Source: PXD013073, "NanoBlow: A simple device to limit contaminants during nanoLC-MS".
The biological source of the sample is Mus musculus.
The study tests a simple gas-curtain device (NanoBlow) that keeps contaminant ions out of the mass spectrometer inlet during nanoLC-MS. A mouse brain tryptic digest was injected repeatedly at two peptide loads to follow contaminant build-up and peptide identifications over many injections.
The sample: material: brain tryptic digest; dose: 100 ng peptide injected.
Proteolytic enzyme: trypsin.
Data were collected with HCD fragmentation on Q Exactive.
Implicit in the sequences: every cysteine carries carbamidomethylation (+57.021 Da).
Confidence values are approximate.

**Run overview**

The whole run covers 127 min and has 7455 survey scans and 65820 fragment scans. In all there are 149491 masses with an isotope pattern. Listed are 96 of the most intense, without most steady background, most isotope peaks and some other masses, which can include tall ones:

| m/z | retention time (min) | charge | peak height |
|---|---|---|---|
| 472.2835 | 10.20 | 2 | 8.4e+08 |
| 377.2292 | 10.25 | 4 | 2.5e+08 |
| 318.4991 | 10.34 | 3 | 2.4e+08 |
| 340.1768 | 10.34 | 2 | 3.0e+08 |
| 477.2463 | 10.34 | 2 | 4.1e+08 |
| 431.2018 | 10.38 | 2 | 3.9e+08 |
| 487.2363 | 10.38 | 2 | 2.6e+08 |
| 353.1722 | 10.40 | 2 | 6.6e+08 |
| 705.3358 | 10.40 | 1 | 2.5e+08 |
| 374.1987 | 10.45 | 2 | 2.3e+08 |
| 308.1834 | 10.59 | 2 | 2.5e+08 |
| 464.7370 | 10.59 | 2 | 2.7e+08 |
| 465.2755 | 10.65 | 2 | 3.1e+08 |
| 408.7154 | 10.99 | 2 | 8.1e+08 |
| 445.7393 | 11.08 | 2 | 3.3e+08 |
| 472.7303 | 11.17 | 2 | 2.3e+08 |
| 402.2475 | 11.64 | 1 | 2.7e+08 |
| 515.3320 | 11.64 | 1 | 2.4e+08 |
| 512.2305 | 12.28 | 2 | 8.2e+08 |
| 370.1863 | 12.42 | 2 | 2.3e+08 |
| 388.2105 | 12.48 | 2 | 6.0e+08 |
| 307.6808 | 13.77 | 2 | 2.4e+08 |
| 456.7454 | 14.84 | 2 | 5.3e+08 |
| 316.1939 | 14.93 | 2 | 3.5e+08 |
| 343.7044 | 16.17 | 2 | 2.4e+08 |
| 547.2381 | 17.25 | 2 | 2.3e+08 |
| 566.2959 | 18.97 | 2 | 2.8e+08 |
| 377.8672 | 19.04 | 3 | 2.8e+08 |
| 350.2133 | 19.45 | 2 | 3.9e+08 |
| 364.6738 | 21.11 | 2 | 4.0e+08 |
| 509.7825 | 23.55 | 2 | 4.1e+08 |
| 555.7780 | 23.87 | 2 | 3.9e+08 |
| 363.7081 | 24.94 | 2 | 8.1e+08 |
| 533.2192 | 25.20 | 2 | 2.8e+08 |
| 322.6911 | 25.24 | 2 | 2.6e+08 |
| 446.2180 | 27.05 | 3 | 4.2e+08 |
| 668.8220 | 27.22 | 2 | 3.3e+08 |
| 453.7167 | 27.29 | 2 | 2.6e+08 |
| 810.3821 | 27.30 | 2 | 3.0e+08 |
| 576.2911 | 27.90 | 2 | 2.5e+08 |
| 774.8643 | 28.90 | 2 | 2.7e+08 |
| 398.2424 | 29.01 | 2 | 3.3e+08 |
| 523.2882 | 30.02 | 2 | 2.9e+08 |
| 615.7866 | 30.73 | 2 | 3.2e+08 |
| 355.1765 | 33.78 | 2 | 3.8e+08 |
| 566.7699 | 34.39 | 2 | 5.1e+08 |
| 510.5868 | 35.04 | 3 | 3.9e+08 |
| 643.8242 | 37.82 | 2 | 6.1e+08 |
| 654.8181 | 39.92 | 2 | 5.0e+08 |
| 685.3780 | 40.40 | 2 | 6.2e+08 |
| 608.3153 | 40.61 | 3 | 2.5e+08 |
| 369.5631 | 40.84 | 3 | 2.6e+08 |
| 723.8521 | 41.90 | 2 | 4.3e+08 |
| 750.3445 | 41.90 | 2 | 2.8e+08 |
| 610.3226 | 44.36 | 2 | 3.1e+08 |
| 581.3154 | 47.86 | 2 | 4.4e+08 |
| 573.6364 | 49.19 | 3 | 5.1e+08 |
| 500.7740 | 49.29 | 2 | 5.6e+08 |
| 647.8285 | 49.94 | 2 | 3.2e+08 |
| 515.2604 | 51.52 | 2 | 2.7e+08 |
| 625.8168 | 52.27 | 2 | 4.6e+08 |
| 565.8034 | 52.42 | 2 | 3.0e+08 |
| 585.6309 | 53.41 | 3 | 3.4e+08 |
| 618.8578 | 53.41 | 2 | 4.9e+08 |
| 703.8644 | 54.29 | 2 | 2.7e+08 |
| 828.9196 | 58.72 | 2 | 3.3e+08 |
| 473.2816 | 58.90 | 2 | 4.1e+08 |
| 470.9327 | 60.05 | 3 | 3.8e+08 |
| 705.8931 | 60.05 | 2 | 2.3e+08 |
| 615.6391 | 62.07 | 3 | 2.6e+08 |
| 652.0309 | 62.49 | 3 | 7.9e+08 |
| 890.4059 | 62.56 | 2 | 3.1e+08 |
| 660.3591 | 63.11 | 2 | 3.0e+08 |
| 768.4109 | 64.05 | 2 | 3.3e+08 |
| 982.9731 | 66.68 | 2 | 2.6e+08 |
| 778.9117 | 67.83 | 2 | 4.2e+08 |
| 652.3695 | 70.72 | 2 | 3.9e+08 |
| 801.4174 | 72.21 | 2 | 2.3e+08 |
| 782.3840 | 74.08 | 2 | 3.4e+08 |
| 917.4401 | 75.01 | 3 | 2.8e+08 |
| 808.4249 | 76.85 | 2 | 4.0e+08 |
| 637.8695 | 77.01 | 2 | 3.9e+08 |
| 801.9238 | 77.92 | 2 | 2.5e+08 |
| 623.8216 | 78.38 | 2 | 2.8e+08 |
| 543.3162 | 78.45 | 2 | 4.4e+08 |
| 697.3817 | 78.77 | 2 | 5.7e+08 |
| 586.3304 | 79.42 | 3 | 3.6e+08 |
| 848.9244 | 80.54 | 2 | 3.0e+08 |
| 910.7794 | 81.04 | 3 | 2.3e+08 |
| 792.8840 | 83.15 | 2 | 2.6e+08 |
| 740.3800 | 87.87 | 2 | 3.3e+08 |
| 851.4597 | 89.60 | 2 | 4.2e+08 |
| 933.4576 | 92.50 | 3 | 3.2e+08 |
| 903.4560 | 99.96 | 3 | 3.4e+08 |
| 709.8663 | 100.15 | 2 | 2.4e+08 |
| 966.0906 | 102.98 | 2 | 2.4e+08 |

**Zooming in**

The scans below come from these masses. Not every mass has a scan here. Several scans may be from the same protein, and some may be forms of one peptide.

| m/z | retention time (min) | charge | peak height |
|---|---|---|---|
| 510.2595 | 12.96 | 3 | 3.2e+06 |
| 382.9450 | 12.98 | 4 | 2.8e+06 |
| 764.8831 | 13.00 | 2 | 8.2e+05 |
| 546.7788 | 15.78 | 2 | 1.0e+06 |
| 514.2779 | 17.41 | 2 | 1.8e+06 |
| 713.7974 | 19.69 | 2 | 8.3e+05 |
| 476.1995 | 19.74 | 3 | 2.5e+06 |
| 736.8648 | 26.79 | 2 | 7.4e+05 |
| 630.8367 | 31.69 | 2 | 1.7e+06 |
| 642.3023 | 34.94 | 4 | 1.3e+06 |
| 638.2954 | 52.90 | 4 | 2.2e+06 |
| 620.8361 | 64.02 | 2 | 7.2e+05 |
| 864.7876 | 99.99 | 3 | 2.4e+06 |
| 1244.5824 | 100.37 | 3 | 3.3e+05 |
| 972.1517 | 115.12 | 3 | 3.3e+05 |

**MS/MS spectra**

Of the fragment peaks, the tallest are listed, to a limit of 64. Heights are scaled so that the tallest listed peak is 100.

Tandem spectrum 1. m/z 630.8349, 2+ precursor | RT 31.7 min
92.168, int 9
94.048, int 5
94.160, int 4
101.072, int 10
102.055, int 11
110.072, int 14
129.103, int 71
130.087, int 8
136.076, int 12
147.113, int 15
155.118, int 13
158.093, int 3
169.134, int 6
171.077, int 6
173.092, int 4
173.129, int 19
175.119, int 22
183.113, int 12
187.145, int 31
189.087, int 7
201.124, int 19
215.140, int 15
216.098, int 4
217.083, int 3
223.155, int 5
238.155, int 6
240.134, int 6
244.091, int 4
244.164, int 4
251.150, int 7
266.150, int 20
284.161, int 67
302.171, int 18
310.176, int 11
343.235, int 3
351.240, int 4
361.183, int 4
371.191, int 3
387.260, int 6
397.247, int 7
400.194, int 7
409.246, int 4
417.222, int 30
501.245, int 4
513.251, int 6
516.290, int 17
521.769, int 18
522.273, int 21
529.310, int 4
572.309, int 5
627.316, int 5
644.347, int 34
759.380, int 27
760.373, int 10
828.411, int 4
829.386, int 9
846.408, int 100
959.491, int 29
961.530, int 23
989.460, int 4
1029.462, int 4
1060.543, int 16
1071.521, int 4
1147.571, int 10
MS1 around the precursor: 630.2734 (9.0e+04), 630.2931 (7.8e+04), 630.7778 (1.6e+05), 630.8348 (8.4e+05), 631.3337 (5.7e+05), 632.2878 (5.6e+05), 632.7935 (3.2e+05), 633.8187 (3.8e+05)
Suggested sequence: LSTLSDQVNQR
Estimated probability: 99%
Source protein: Unconventional myosin-XVIIIa (Myo18a, Q9JMH9)
Labelled peaks:
92.168, int 9 = none
94.048, int 5 = none
94.160, int 4 = none
101.072, int 10 = immonium Q
102.055, int 11 = none
110.072, int 14 = none
129.103, int 71 = none
130.087, int 8 = none
136.076, int 12 = none
147.113, int 15 = none
155.118, int 13 = none
158.093, int 3 = y1-NH3
169.134, int 6 = none
171.077, int 6 = int ST-H2O
173.092, int 4 = none
173.129, int 19 = a2
175.119, int 22 = y1
183.113, int 12 = b2-H2O
187.145, int 31 = int TL-CO
189.087, int 7 = int ST
201.124, int 19 = b2
215.140, int 15 = int TL
216.098, int 4 = int DQ-CO
217.083, int 3 = none
223.155, int 5 = none
238.155, int 6 = none
240.134, int 6 = none
244.091, int 4 = int DQ
244.164, int 4 = none
251.150, int 7 = none
266.150, int 20 = none
284.161, int 67 = b3-H2O
302.171, int 18 = b3
310.176, int 11 = none
343.235, int 3 = none
351.240, int 4 = none
361.183, int 4 = none
371.191, int 3 = none
387.260, int 6 = none
397.247, int 7 = b4-H2O
400.194, int 7 = y3-NH3
409.246, int 4 = none
417.222, int 30 = y3
501.245, int 4 = none
513.251, int 6 = none
516.290, int 17 = y4
521.769, int 18 = y9-H2O++
522.273, int 21 = y9-H2O++ M+1
529.310, int 4 = none
572.309, int 5 = none
627.316, int 5 = y5-NH3
644.347, int 34 = y5
759.380, int 27 = y6
760.373, int 10 = none
828.411, int 4 = none
829.386, int 9 = y7-NH3
846.408, int 100 = y7
959.491, int 29 = y8
961.530, int 23 = none
989.460, int 4 = none
1029.462, int 4 = none
1060.543, int 16 = y9
1071.521, int 4 = none
1147.571, int 10 = y10

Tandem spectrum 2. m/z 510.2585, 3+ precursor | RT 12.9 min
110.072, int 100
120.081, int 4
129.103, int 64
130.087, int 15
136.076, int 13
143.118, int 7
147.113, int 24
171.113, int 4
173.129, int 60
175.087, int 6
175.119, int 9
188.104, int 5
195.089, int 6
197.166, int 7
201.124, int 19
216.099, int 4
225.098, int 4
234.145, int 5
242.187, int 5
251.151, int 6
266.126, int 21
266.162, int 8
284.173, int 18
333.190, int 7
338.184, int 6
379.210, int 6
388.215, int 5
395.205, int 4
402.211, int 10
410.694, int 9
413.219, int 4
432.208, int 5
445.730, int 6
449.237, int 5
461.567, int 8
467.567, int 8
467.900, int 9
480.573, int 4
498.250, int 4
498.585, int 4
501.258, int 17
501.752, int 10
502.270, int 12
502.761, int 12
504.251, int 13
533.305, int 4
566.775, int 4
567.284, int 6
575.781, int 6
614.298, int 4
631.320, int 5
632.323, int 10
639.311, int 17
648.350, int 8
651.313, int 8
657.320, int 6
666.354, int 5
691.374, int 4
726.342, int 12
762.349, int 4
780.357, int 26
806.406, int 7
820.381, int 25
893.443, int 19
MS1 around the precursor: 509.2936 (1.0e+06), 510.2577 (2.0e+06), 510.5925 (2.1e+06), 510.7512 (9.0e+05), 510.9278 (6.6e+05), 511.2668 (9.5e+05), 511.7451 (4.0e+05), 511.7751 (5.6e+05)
Suggested sequence: AGHLTSVHSPEEHK
Estimated probability: 99%
Source protein: Neurocan core protein (Ncan, P55066)
Labelled peaks:
110.072, int 100 = immonium H
120.081, int 4 = none
129.103, int 64 = y1-H2O
130.087, int 15 = y1-NH3
136.076, int 13 = none
143.118, int 7 = none
147.113, int 24 = y1
171.113, int 4 = none
173.129, int 60 = none
175.087, int 6 = none
175.119, int 9 = none
188.104, int 5 = none
195.089, int 6 = none
197.166, int 7 = none
201.124, int 19 = none
216.099, int 4 = none
225.098, int 4 = none
234.145, int 5 = none
242.187, int 5 = none
251.151, int 6 = none
266.126, int 21 = b3
266.162, int 8 = y2-H2O
284.173, int 18 = y2
333.190, int 7 = none
338.184, int 6 = none
379.210, int 6 = b4
388.215, int 5 = none
395.205, int 4 = y3-H2O
402.211, int 10 = b8++
410.694, int 9 = none
413.219, int 4 = y3
432.208, int 5 = y7++
445.730, int 6 = b9++
449.237, int 5 = none
461.567, int 8 = none
467.567, int 8 = y12+++
467.900, int 9 = y12+++ M+1
480.573, int 4 = none
498.250, int 4 = none
498.585, int 4 = none
501.258, int 17 = none
501.752, int 10 = none
502.270, int 12 = none
502.761, int 12 = none
504.251, int 13 = p-H2O+++
533.305, int 4 = none
566.775, int 4 = y10-H2O++
567.284, int 6 = b6
575.781, int 6 = y10++
614.298, int 4 = b12-H2O++
631.320, int 5 = none
632.323, int 10 = y11++
639.311, int 17 = y5
648.350, int 8 = b7-H2O
651.313, int 8 = none
657.320, int 6 = none
666.354, int 5 = b7
691.374, int 4 = none
726.342, int 12 = y6
762.349, int 4 = none
780.357, int 26 = none
806.406, int 7 = none
820.381, int 25 = none
893.443, int 19 = none

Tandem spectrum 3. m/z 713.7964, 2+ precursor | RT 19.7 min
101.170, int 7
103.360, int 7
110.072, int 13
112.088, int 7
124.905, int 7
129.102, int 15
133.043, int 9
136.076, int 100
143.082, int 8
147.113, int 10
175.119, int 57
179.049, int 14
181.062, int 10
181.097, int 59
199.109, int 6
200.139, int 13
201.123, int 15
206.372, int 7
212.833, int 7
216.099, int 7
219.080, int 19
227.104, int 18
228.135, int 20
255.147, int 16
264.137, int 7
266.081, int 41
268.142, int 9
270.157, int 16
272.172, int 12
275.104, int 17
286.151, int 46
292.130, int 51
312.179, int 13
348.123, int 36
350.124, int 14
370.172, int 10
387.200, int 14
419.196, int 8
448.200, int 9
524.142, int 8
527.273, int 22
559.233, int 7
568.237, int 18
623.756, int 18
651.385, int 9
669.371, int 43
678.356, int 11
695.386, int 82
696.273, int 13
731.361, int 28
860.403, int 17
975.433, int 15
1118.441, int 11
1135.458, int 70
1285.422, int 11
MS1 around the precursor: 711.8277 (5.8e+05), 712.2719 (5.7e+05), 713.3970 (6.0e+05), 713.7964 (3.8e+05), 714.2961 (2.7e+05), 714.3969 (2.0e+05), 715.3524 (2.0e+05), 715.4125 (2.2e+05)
Suggested sequence: YQCDEGFSQHR
Estimated probability: 99%
Source protein: Neurocan core protein (Ncan, P55066)
Labelled peaks:
101.170, int 7 = none
103.360, int 7 = none
110.072, int 13 = immonium H
112.088, int 7 = immonium R-NH3
124.905, int 7 = none
129.102, int 15 = none
133.043, int 9 = immonium C(cam)
136.076, int 100 = immonium Y
143.082, int 8 = none
147.113, int 10 = none
175.119, int 57 = y1
179.049, int 14 = none
181.062, int 10 = none
181.097, int 59 = none
199.109, int 6 = none
200.139, int 13 = none
201.123, int 15 = none
206.372, int 7 = none
212.833, int 7 = none
216.099, int 7 = int SQ
219.080, int 19 = none
227.104, int 18 = none
228.135, int 20 = none
255.147, int 16 = none
264.137, int 7 = a2
266.081, int 41 = none
268.142, int 9 = none
270.157, int 16 = none
272.172, int 12 = none
275.104, int 17 = b2-NH3
286.151, int 46 = none
292.130, int 51 = b2
312.179, int 13 = y2
348.123, int 36 = none
350.124, int 14 = none
370.172, int 10 = none
387.200, int 14 = none
419.196, int 8 = none
448.200, int 9 = none
524.142, int 8 = none
527.273, int 22 = y4
559.233, int 7 = y9-H2O++
568.237, int 18 = y9++
623.756, int 18 = y10-NH3++
651.385, int 9 = none
669.371, int 43 = none
678.356, int 11 = none
695.386, int 82 = none
696.273, int 13 = none
731.361, int 28 = y6
860.403, int 17 = y7
975.433, int 15 = y8
1118.441, int 11 = y9-NH3
1135.458, int 70 = y9
1285.422, int 11 = none

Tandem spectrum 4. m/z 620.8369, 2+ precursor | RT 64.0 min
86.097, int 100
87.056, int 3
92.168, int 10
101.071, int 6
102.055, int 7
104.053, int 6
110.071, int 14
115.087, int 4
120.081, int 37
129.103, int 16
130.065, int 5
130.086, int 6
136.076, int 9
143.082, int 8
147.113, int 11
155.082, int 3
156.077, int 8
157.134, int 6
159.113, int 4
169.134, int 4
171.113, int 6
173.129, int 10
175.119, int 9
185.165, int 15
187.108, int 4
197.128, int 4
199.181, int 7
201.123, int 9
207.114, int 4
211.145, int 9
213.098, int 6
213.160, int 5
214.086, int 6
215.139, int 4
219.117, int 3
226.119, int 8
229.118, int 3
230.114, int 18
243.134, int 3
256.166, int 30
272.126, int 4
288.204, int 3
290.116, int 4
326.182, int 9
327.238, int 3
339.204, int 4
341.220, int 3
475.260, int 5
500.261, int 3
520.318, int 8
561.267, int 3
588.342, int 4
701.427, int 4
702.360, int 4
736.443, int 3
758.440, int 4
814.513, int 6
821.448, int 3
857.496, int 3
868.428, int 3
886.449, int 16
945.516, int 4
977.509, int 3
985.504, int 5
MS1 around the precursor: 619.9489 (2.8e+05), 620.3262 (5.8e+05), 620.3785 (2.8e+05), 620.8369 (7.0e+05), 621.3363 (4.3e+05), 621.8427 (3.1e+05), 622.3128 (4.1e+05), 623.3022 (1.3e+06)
Suggested sequence: AALVGGTTMIIGH
Estimated probability: 99%
Source protein: Dihydropyrimidinase-related protein 5 (Dpysl5, Q9EQF6)
Labelled peaks:
86.097, int 100 = immonium L/I
87.056, int 3 = none
92.168, int 10 = none
101.071, int 6 = none
102.055, int 7 = none
104.053, int 6 = immonium M
110.071, int 14 = immonium H
115.087, int 4 = a2
120.081, int 37 = none
129.103, int 16 = none
130.065, int 5 = none
130.086, int 6 = none
136.076, int 9 = none
143.082, int 8 = b2
147.113, int 11 = none
155.082, int 3 = none
156.077, int 8 = y1
157.134, int 6 = none
159.113, int 4 = none
169.134, int 4 = none
171.113, int 6 = none
173.129, int 10 = none
175.119, int 9 = none
185.165, int 15 = none
187.108, int 4 = none
197.128, int 4 = none
199.181, int 7 = none
201.123, int 9 = none
207.114, int 4 = none
211.145, int 9 = none
213.098, int 6 = y2
213.160, int 5 = none
214.086, int 6 = none
215.139, int 4 = none
219.117, int 3 = none
226.119, int 8 = none
229.118, int 3 = none
230.114, int 18 = none
243.134, int 3 = none
256.166, int 30 = b3
272.126, int 4 = none
288.204, int 3 = none
290.116, int 4 = none
326.182, int 9 = y3
327.238, int 3 = none
339.204, int 4 = none
341.220, int 3 = int ALVG
475.260, int 5 = none
500.261, int 3 = none
520.318, int 8 = none
561.267, int 3 = none
588.342, int 4 = none
701.427, int 4 = none
702.360, int 4 = none
736.443, int 3 = none
758.440, int 4 = none
814.513, int 6 = none
821.448, int 3 = none
857.496, int 3 = none
868.428, int 3 = y9-H2O
886.449, int 16 = y9
945.516, int 4 = none
977.509, int 3 = none
985.504, int 5 = none

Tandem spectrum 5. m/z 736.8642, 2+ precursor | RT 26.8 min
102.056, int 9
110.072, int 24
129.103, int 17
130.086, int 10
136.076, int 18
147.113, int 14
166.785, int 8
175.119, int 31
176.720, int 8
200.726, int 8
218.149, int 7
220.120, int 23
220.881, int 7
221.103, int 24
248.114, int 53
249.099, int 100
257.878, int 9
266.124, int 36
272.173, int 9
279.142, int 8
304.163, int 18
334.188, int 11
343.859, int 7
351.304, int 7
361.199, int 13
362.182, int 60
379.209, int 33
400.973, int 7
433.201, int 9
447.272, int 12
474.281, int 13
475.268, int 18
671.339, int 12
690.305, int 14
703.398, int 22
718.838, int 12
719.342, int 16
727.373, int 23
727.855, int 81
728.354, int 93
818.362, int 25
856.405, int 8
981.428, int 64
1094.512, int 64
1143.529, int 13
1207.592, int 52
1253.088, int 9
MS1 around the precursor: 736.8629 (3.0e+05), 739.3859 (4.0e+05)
Suggested sequence: QHLLYQQEEER
Estimated probability: 99%
Source protein: Protein piccolo (Pclo, Q9QYX7)
Labelled peaks:
102.056, int 9 = immonium E
110.072, int 24 = immonium H
129.103, int 17 = none
130.086, int 10 = none
136.076, int 18 = immonium Y
147.113, int 14 = none
166.785, int 8 = none
175.119, int 31 = y1
176.720, int 8 = none
200.726, int 8 = none
218.149, int 7 = none
220.120, int 23 = none
220.881, int 7 = none
221.103, int 24 = none
248.114, int 53 = b2-H2O
249.099, int 100 = b2-NH3
257.878, int 9 = none
266.124, int 36 = b2
272.173, int 9 = none
279.142, int 8 = none
304.163, int 18 = y2
334.188, int 11 = none
343.859, int 7 = none
351.304, int 7 = none
361.199, int 13 = b3-H2O
362.182, int 60 = b3-NH3
379.209, int 33 = b3
400.973, int 7 = none
433.201, int 9 = y3
447.272, int 12 = none
474.281, int 13 = b4-H2O
475.268, int 18 = b4-NH3
671.339, int 12 = none
690.305, int 14 = y5
703.398, int 22 = none
718.838, int 12 = none
719.342, int 16 = none
727.373, int 23 = none
727.855, int 81 = p-H2O++
728.354, int 93 = p-NH3++
818.362, int 25 = y6
856.405, int 8 = none
981.428, int 64 = y7
1094.512, int 64 = y8
1143.529, int 13 = none
1207.592, int 52 = y9
1253.088, int 9 = none

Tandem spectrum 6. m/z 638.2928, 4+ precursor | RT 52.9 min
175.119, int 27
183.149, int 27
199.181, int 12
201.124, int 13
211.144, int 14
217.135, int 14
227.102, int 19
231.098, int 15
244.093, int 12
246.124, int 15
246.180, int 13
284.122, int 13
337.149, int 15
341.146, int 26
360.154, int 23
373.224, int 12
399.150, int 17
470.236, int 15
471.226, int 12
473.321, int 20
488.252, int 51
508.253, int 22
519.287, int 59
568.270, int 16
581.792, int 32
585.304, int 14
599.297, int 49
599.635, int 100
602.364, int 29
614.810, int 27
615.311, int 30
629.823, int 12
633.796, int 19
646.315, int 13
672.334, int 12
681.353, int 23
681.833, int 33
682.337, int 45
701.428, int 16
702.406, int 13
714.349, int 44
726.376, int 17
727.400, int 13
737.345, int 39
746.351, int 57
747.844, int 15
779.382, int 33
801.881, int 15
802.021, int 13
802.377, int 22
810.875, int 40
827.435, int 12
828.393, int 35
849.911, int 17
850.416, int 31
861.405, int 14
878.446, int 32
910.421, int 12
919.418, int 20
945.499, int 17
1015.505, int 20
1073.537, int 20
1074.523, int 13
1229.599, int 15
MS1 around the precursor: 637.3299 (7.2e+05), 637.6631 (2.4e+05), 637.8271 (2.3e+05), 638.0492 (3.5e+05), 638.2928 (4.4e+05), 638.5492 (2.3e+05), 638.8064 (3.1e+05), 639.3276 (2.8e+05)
Suggested sequence: QPFDPENTEEAEFHVDESTTVK as its M+1 isotope
Estimated probability: 75%
Other possibilities: Q(+0.98)PFDPENTEEAEFHVDESTTVK (10%); QPFDPEN(+0.98)TEEAEFHVDESTTVK (5%)
Source protein: Alpha-1-antitrypsin 1-4 (Serpina1d, Q00897)
Labelled peaks (top candidate):
175.119, int 27 = none
183.149, int 27 = none
199.181, int 12 = none
201.124, int 13 = none
211.144, int 14 = none
217.135, int 14 = none
227.102, int 19 = none
231.098, int 15 = none
244.093, int 12 = none
246.124, int 15 = none
246.180, int 13 = y2
284.122, int 13 = none
337.149, int 15 = none
341.146, int 26 = int PEN
360.154, int 23 = int PFD
373.224, int 12 = none
399.150, int 17 = none
470.236, int 15 = none
471.226, int 12 = none
473.321, int 20 = none
488.252, int 51 = none
508.253, int 22 = y9++
519.287, int 59 = none
568.270, int 16 = none
581.792, int 32 = y10++
585.304, int 14 = none
599.297, int 49 = none
599.635, int 100 = none
602.364, int 29 = none
614.810, int 27 = none
615.311, int 30 = none
629.823, int 12 = none
633.796, int 19 = none
646.315, int 13 = y11++
672.334, int 12 = none
681.353, int 23 = none
681.833, int 33 = y12++
682.337, int 45 = y12++ M+1
701.428, int 16 = none
702.406, int 13 = none
714.349, int 44 = none
726.376, int 17 = none
727.400, int 13 = none
737.345, int 39 = y13-H2O++
746.351, int 57 = y13++
747.844, int 15 = none
779.382, int 33 = y7
801.881, int 15 = y14-H2O++
802.021, int 13 = none
802.377, int 22 = y14-H2O++ M+1
810.875, int 40 = y14++
827.435, int 12 = none
828.393, int 35 = none
849.911, int 17 = none
850.416, int 31 = none
861.405, int 14 = y15++
878.446, int 32 = y8
910.421, int 12 = none
919.418, int 20 = none
945.499, int 17 = none
1015.505, int 20 = y9
1073.537, int 20 = none
1074.523, int 13 = none
1229.599, int 15 = none

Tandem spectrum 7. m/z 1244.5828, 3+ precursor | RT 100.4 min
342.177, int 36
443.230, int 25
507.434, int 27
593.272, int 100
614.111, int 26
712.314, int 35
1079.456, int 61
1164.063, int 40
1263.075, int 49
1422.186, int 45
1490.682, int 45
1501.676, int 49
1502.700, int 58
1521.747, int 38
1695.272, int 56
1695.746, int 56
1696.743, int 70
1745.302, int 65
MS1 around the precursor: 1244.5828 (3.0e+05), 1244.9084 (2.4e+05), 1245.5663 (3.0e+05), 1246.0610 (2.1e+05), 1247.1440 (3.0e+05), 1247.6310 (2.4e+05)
Suggested sequence: NQVCNLCGFNPTPHLTEIQEWLCLNCQTQR as its M+1 isotope
Estimated probability: 45%
Other possibilities: NQVCNLCGFNPTPHLTEIQ(+0.98)EWLCLNCQTQR (5%); another sequence or form (50%)
Source protein: Protein piccolo (Pclo, Q9QYX7), if the peptide is right
Labelled peaks (top candidate):
342.177, int 36 = b3
443.230, int 25 = none
507.434, int 27 = none
593.272, int 100 = none
614.111, int 26 = none
712.314, int 35 = b6-NH3
1079.456, int 61 = y8
1164.063, int 40 = none
1263.075, int 49 = none
1422.186, int 45 = none
1490.682, int 45 = none
1501.676, int 49 = y24++
1502.700, int 58 = none
1521.747, int 38 = none
1695.272, int 56 = y27++
1695.746, int 56 = none
1696.743, int 70 = none
1745.302, int 65 = none

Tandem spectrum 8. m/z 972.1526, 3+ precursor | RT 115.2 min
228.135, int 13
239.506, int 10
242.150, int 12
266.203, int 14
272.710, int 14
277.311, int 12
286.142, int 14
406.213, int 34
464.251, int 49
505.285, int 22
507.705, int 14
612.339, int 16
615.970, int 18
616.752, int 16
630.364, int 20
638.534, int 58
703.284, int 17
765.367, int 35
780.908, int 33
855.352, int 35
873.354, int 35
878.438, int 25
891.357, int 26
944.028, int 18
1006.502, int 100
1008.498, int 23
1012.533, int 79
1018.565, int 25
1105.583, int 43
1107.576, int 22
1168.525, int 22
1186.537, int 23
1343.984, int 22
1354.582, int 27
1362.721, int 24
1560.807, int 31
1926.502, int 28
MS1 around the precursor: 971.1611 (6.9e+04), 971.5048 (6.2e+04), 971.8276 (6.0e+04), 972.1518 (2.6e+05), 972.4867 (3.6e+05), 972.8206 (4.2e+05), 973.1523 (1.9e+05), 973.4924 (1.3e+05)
Suggested sequence: SVSDGQESTPPTPAPTSGIVGALMEVMQK
Estimated probability: 90%
Source protein: Actin nucleation-promoting factor WASL (Wasl, Q91YD9)
Labelled peaks:
228.135, int 13 = int VGA
239.506, int 10 = none
242.150, int 12 = int GAL
266.203, int 14 = none
272.710, int 14 = none
277.311, int 12 = none
286.142, int 14 = int STP
406.213, int 34 = y3
464.251, int 49 = int PPTPA
505.285, int 22 = y4
507.705, int 14 = none
612.339, int 16 = none
615.970, int 18 = none
616.752, int 16 = none
630.364, int 20 = none
638.534, int 58 = none
703.284, int 17 = b7
765.367, int 35 = y6
780.908, int 33 = y15++
855.352, int 35 = none
873.354, int 35 = b9-H2O
878.438, int 25 = y7
891.357, int 26 = b9
944.028, int 18 = none
1006.502, int 100 = y9
1008.498, int 23 = none
1012.533, int 79 = y20++
1018.565, int 25 = none
1105.583, int 43 = y10
1107.576, int 22 = none
1168.525, int 22 = b12-H2O
1186.537, int 23 = b12
1343.984, int 22 = none
1354.582, int 27 = none
1362.721, int 24 = y13
1560.807, int 31 = y15
1926.502, int 28 = none

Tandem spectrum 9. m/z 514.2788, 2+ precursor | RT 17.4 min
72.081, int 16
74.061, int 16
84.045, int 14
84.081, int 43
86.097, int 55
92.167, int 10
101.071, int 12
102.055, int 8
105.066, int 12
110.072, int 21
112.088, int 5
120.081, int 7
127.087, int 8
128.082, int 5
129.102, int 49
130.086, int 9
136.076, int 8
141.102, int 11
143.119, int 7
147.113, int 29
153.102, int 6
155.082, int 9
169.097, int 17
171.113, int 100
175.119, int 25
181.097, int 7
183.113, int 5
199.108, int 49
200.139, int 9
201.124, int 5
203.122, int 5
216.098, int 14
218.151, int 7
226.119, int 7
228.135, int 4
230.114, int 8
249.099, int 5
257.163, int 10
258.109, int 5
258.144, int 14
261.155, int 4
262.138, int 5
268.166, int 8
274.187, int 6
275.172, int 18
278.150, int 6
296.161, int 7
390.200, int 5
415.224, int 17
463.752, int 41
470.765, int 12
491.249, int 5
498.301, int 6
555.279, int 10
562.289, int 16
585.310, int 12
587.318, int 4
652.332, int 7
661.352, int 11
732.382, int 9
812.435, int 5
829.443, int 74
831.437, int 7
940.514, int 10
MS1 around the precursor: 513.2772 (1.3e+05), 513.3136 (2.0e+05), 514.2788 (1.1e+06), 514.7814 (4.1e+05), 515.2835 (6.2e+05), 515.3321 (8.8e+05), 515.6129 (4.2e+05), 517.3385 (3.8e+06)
Suggested sequence: TPPAVATDQK
Estimated probability: 99%
Source protein: Protein piccolo (Pclo, Q9QYX7)
Labelled peaks:
72.081, int 16 = immonium V
74.061, int 16 = a1
84.045, int 14 = immonium Q-NH3
84.081, int 43 = immonium K-NH3
86.097, int 55 = none
92.167, int 10 = none
101.071, int 12 = immonium Q
102.055, int 8 = none
105.066, int 12 = none
110.072, int 21 = none
112.088, int 5 = none
120.081, int 7 = none
127.087, int 8 = none
128.082, int 5 = none
129.102, int 49 = y1-H2O
130.086, int 9 = y1-NH3
136.076, int 8 = none
141.102, int 11 = int PA-CO
143.119, int 7 = none
147.113, int 29 = y1
153.102, int 6 = none
155.082, int 9 = none
169.097, int 17 = int PA
171.113, int 100 = a2
175.119, int 25 = none
181.097, int 7 = b2-H2O
183.113, int 5 = none
199.108, int 49 = b2
200.139, int 9 = none
201.124, int 5 = none
203.122, int 5 = none
216.098, int 14 = none
218.151, int 7 = none
226.119, int 7 = none
228.135, int 4 = none
230.114, int 8 = none
249.099, int 5 = none
257.163, int 10 = y2-H2O
258.109, int 5 = none
258.144, int 14 = y2-NH3
261.155, int 4 = none
262.138, int 5 = none
268.166, int 8 = a3
274.187, int 6 = none
275.172, int 18 = y2
278.150, int 6 = b3-H2O
296.161, int 7 = b3
390.200, int 5 = y3
415.224, int 17 = y8++
463.752, int 41 = y9++
470.765, int 12 = none
491.249, int 5 = y4
498.301, int 6 = none
555.279, int 10 = int PAVATD
562.289, int 16 = y5
585.310, int 12 = none
587.318, int 4 = none
652.332, int 7 = none
661.352, int 11 = y6
732.382, int 9 = y7
812.435, int 5 = none
829.443, int 74 = y8
831.437, int 7 = none
940.514, int 10 = none

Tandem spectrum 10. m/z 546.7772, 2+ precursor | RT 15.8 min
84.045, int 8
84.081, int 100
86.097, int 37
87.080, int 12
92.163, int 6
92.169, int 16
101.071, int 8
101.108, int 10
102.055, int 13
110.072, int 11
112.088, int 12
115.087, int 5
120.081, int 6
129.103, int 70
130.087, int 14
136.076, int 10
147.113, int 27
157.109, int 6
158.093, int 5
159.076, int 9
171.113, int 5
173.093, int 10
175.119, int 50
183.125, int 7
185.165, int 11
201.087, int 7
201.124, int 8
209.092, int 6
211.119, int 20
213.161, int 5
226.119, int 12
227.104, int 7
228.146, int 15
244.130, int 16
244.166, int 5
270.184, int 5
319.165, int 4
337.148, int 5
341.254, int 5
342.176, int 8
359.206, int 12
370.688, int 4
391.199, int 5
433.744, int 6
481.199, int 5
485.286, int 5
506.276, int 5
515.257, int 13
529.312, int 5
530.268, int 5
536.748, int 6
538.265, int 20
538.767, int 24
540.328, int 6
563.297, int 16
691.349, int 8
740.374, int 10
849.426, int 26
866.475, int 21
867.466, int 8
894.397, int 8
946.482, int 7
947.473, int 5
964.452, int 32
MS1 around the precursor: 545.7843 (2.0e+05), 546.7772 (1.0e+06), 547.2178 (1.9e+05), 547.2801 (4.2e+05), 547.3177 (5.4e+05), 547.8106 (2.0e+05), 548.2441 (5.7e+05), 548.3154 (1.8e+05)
Suggested sequence: KDSAQGFPSR
Estimated probability: 99%
Source protein: Protein piccolo (Pclo, Q9QYX7)
Labelled peaks:
84.045, int 8 = immonium Q-NH3
84.081, int 100 = immonium K-NH3
86.097, int 37 = none
87.080, int 12 = none
92.163, int 6 = none
92.169, int 16 = none
101.071, int 8 = immonium Q
101.108, int 10 = a1
102.055, int 13 = none
110.072, int 11 = none
112.088, int 12 = immonium R-NH3
115.087, int 5 = none
120.081, int 6 = immonium F
129.103, int 70 = none
130.087, int 14 = none
136.076, int 10 = none
147.113, int 27 = none
157.109, int 6 = y1-H2O
158.093, int 5 = y1-NH3
159.076, int 9 = none
171.113, int 5 = none
173.093, int 10 = none
175.119, int 50 = y1
183.125, int 7 = none
185.165, int 11 = none
201.087, int 7 = none
201.124, int 8 = none
209.092, int 6 = none
211.119, int 20 = none
213.161, int 5 = none
226.119, int 12 = b2-H2O
227.104, int 7 = b2-NH3
228.146, int 15 = none
244.130, int 16 = b2
244.166, int 5 = none
270.184, int 5 = none
319.165, int 4 = none
337.148, int 5 = none
341.254, int 5 = none
342.176, int 8 = y3-NH3
359.206, int 12 = y3
370.688, int 4 = none
391.199, int 5 = none
433.744, int 6 = none
481.199, int 5 = none
485.286, int 5 = none
506.276, int 5 = y4
515.257, int 13 = none
529.312, int 5 = none
530.268, int 5 = none
536.748, int 6 = none
538.265, int 20 = p-NH3++
538.767, int 24 = p-NH3++ M+1
540.328, int 6 = none
563.297, int 16 = y5
691.349, int 8 = y6
740.374, int 10 = none
849.426, int 26 = y8
866.475, int 21 = none
867.466, int 8 = none
894.397, int 8 = none
946.482, int 7 = none
947.473, int 5 = none
964.452, int 32 = y9

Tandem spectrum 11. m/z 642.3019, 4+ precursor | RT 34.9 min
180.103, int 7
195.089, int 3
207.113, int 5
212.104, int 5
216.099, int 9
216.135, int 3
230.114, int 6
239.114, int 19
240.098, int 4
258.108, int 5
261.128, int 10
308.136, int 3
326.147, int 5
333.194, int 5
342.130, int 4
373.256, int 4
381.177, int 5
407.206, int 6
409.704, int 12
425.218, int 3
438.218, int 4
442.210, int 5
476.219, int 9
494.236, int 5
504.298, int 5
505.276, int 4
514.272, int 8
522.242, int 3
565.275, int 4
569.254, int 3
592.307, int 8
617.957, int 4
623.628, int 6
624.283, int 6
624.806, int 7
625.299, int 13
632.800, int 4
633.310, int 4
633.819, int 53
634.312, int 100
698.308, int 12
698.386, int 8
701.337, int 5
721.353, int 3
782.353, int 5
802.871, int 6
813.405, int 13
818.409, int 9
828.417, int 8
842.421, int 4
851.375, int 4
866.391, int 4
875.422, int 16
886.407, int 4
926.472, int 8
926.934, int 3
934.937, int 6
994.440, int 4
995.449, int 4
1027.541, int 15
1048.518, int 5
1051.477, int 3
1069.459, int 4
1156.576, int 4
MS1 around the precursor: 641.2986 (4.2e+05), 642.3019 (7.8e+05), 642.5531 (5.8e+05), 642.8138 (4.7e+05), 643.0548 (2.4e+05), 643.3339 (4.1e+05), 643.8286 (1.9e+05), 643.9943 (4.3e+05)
Suggested sequence: THSVSADPSCRPGPGGQGPESATWK
Estimated probability: 99%
Source protein: Capping protein, Arp2/3 and myosin-I linker protein 2 (Carmil2, Q3V3V9)
Labelled peaks:
180.103, int 7 = none
195.089, int 3 = none
207.113, int 5 = none
212.104, int 5 = int GPG
216.099, int 9 = none
216.135, int 3 = none
230.114, int 6 = none
239.114, int 19 = b2
240.098, int 4 = none
258.108, int 5 = none
261.128, int 10 = none
308.136, int 3 = b3-H2O
326.147, int 5 = b3
333.194, int 5 = y2
342.130, int 4 = none
373.256, int 4 = none
381.177, int 5 = none
407.206, int 6 = b4-H2O
409.704, int 12 = y7++
425.218, int 3 = b4
438.218, int 4 = y8++
442.210, int 5 = none
476.219, int 9 = none
494.236, int 5 = b5-H2O
504.298, int 5 = none
505.276, int 4 = y4
514.272, int 8 = none
522.242, int 3 = y10-NH3++
565.275, int 4 = b6-H2O
569.254, int 3 = none
592.307, int 8 = y5
617.957, int 4 = none
623.628, int 6 = y18+++
624.283, int 6 = none
624.806, int 7 = none
625.299, int 13 = none
632.800, int 4 = none
633.310, int 4 = none
633.819, int 53 = none
634.312, int 100 = none
698.308, int 12 = b7
698.386, int 8 = none
701.337, int 5 = none
721.353, int 3 = y6
782.353, int 5 = b16++
802.871, int 6 = none
813.405, int 13 = none
818.409, int 9 = y7
828.417, int 8 = none
842.421, int 4 = none
851.375, int 4 = none
866.391, int 4 = b18-NH3++
875.422, int 16 = y8
886.407, int 4 = y17++
926.472, int 8 = none
926.934, int 3 = none
934.937, int 6 = y18++
994.440, int 4 = none
995.449, int 4 = none
1027.541, int 15 = none
1048.518, int 5 = none
1051.477, int 3 = none
1069.459, int 4 = none
1156.576, int 4 = none

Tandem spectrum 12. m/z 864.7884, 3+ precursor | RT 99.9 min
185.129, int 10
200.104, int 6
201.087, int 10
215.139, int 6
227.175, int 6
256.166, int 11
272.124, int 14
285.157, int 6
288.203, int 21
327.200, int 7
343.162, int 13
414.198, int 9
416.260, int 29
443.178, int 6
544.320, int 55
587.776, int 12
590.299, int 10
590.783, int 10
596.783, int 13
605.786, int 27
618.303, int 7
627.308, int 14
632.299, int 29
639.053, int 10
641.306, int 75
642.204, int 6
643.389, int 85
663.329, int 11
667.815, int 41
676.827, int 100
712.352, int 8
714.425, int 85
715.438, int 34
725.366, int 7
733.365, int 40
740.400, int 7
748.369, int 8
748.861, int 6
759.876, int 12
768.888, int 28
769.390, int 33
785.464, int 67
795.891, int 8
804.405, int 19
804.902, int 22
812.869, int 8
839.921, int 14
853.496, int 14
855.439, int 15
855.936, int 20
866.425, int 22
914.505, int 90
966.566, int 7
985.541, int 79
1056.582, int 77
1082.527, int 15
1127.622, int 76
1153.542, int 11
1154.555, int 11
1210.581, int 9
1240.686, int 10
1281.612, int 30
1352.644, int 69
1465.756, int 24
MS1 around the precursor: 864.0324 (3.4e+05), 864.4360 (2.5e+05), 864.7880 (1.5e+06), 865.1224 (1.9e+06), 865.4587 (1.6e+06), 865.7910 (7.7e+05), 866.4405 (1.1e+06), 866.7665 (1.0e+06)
Suggested sequence: TSVAQTHLEDAGAAIAAAEAAVQQLR
Estimated probability: 99%
Source protein: Protein piccolo (Pclo, Q9QYX7)
Labelled peaks:
185.129, int 10 = int AI
200.104, int 6 = int AQ
201.087, int 10 = int AE
215.139, int 6 = none
227.175, int 6 = none
256.166, int 11 = int AAI
272.124, int 14 = int AAE
285.157, int 6 = none
288.203, int 21 = y2
327.200, int 7 = none
343.162, int 13 = int AAAE
414.198, int 9 = none
416.260, int 29 = y3
443.178, int 6 = none
544.320, int 55 = y4
587.776, int 12 = none
590.299, int 10 = none
590.783, int 10 = none
596.783, int 13 = b12-H2O++
605.786, int 27 = b12++
618.303, int 7 = none
627.308, int 14 = none
632.299, int 29 = b13-H2O++
639.053, int 10 = none
641.306, int 75 = b13++
642.204, int 6 = none
643.389, int 85 = y5
663.329, int 11 = none
667.815, int 41 = b14-H2O++
676.827, int 100 = b14++
712.352, int 8 = none
714.425, int 85 = y6
715.438, int 34 = none
725.366, int 7 = b7
733.365, int 40 = b15++
740.400, int 7 = none
748.369, int 8 = none
748.861, int 6 = none
759.876, int 12 = b16-H2O++
768.888, int 28 = b16++
769.390, int 33 = b16++ M+1
785.464, int 67 = y7
795.891, int 8 = b17-NH3++
804.405, int 19 = b17++
804.902, int 22 = b17++ M+1
812.869, int 8 = none
839.921, int 14 = b18++
853.496, int 14 = none
855.439, int 15 = none
855.936, int 20 = none
866.425, int 22 = none
914.505, int 90 = y8
966.566, int 7 = none
985.541, int 79 = y9
1056.582, int 77 = y10
1082.527, int 15 = b10
1127.622, int 76 = y11
1153.542, int 11 = b11
1154.555, int 11 = b11 M+1
1210.581, int 9 = b12
1240.686, int 10 = y12
1281.612, int 30 = b13
1352.644, int 69 = b14
1465.756, int 24 = none

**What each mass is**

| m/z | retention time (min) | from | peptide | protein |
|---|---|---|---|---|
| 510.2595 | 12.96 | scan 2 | AGHLTSVHSPEEHK | Ncan |
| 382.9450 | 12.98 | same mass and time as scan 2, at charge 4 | AGHLTSVHSPEEHK | Ncan |
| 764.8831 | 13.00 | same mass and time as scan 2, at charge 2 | AGHLTSVHSPEEHK | Ncan |
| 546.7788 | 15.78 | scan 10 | KDSAQGFPSR | Pclo |
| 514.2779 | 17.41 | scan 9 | TPPAVATDQK | Pclo |
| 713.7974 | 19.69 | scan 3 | YQCDEGFSQHR | Ncan |
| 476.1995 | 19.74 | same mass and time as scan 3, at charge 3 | YQCDEGFSQHR | Ncan |
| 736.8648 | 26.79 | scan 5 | QHLLYQQEEER | Pclo |
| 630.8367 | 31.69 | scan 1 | LSTLSDQVNQR | Myo18a |
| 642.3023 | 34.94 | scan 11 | THSVSADPSCRPGPGGQGPESATWK | Carmil2 |
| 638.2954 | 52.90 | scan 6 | QPFDPENTEEAEFHVDESTTVK as its M+1 isotope (uncertain) | Serpina1d |
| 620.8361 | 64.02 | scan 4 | AALVGGTTMIIGH | Dpysl5 |
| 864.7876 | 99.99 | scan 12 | TSVAQTHLEDAGAAIAAAEAAVQQLR | Pclo |
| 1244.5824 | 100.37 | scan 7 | NQVCNLCGFNPTPHLTEIQEWLCLNCQTQR as its M+1 isotope (only a guess) | Pclo, if the peptide is right |
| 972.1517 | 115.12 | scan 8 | SVSDGQESTPPTPAPTSGIVGALMEVMQK | Wasl |

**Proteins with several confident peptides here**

- Scans 2 and 3: 2 peptides of Neurocan core protein (Ncan, P55066). These scans cover residues 1072-1085 and 1194-1204 of its 1268 residues.
- Scans 5, 9, 10 and 12: 4 peptides of Protein piccolo (Pclo, Q9QYX7). These scans cover residues 1120-1129, 1416-1425, 3194-3204 and 4830-4855 of its 5068 residues. Scan 7 may belong here too.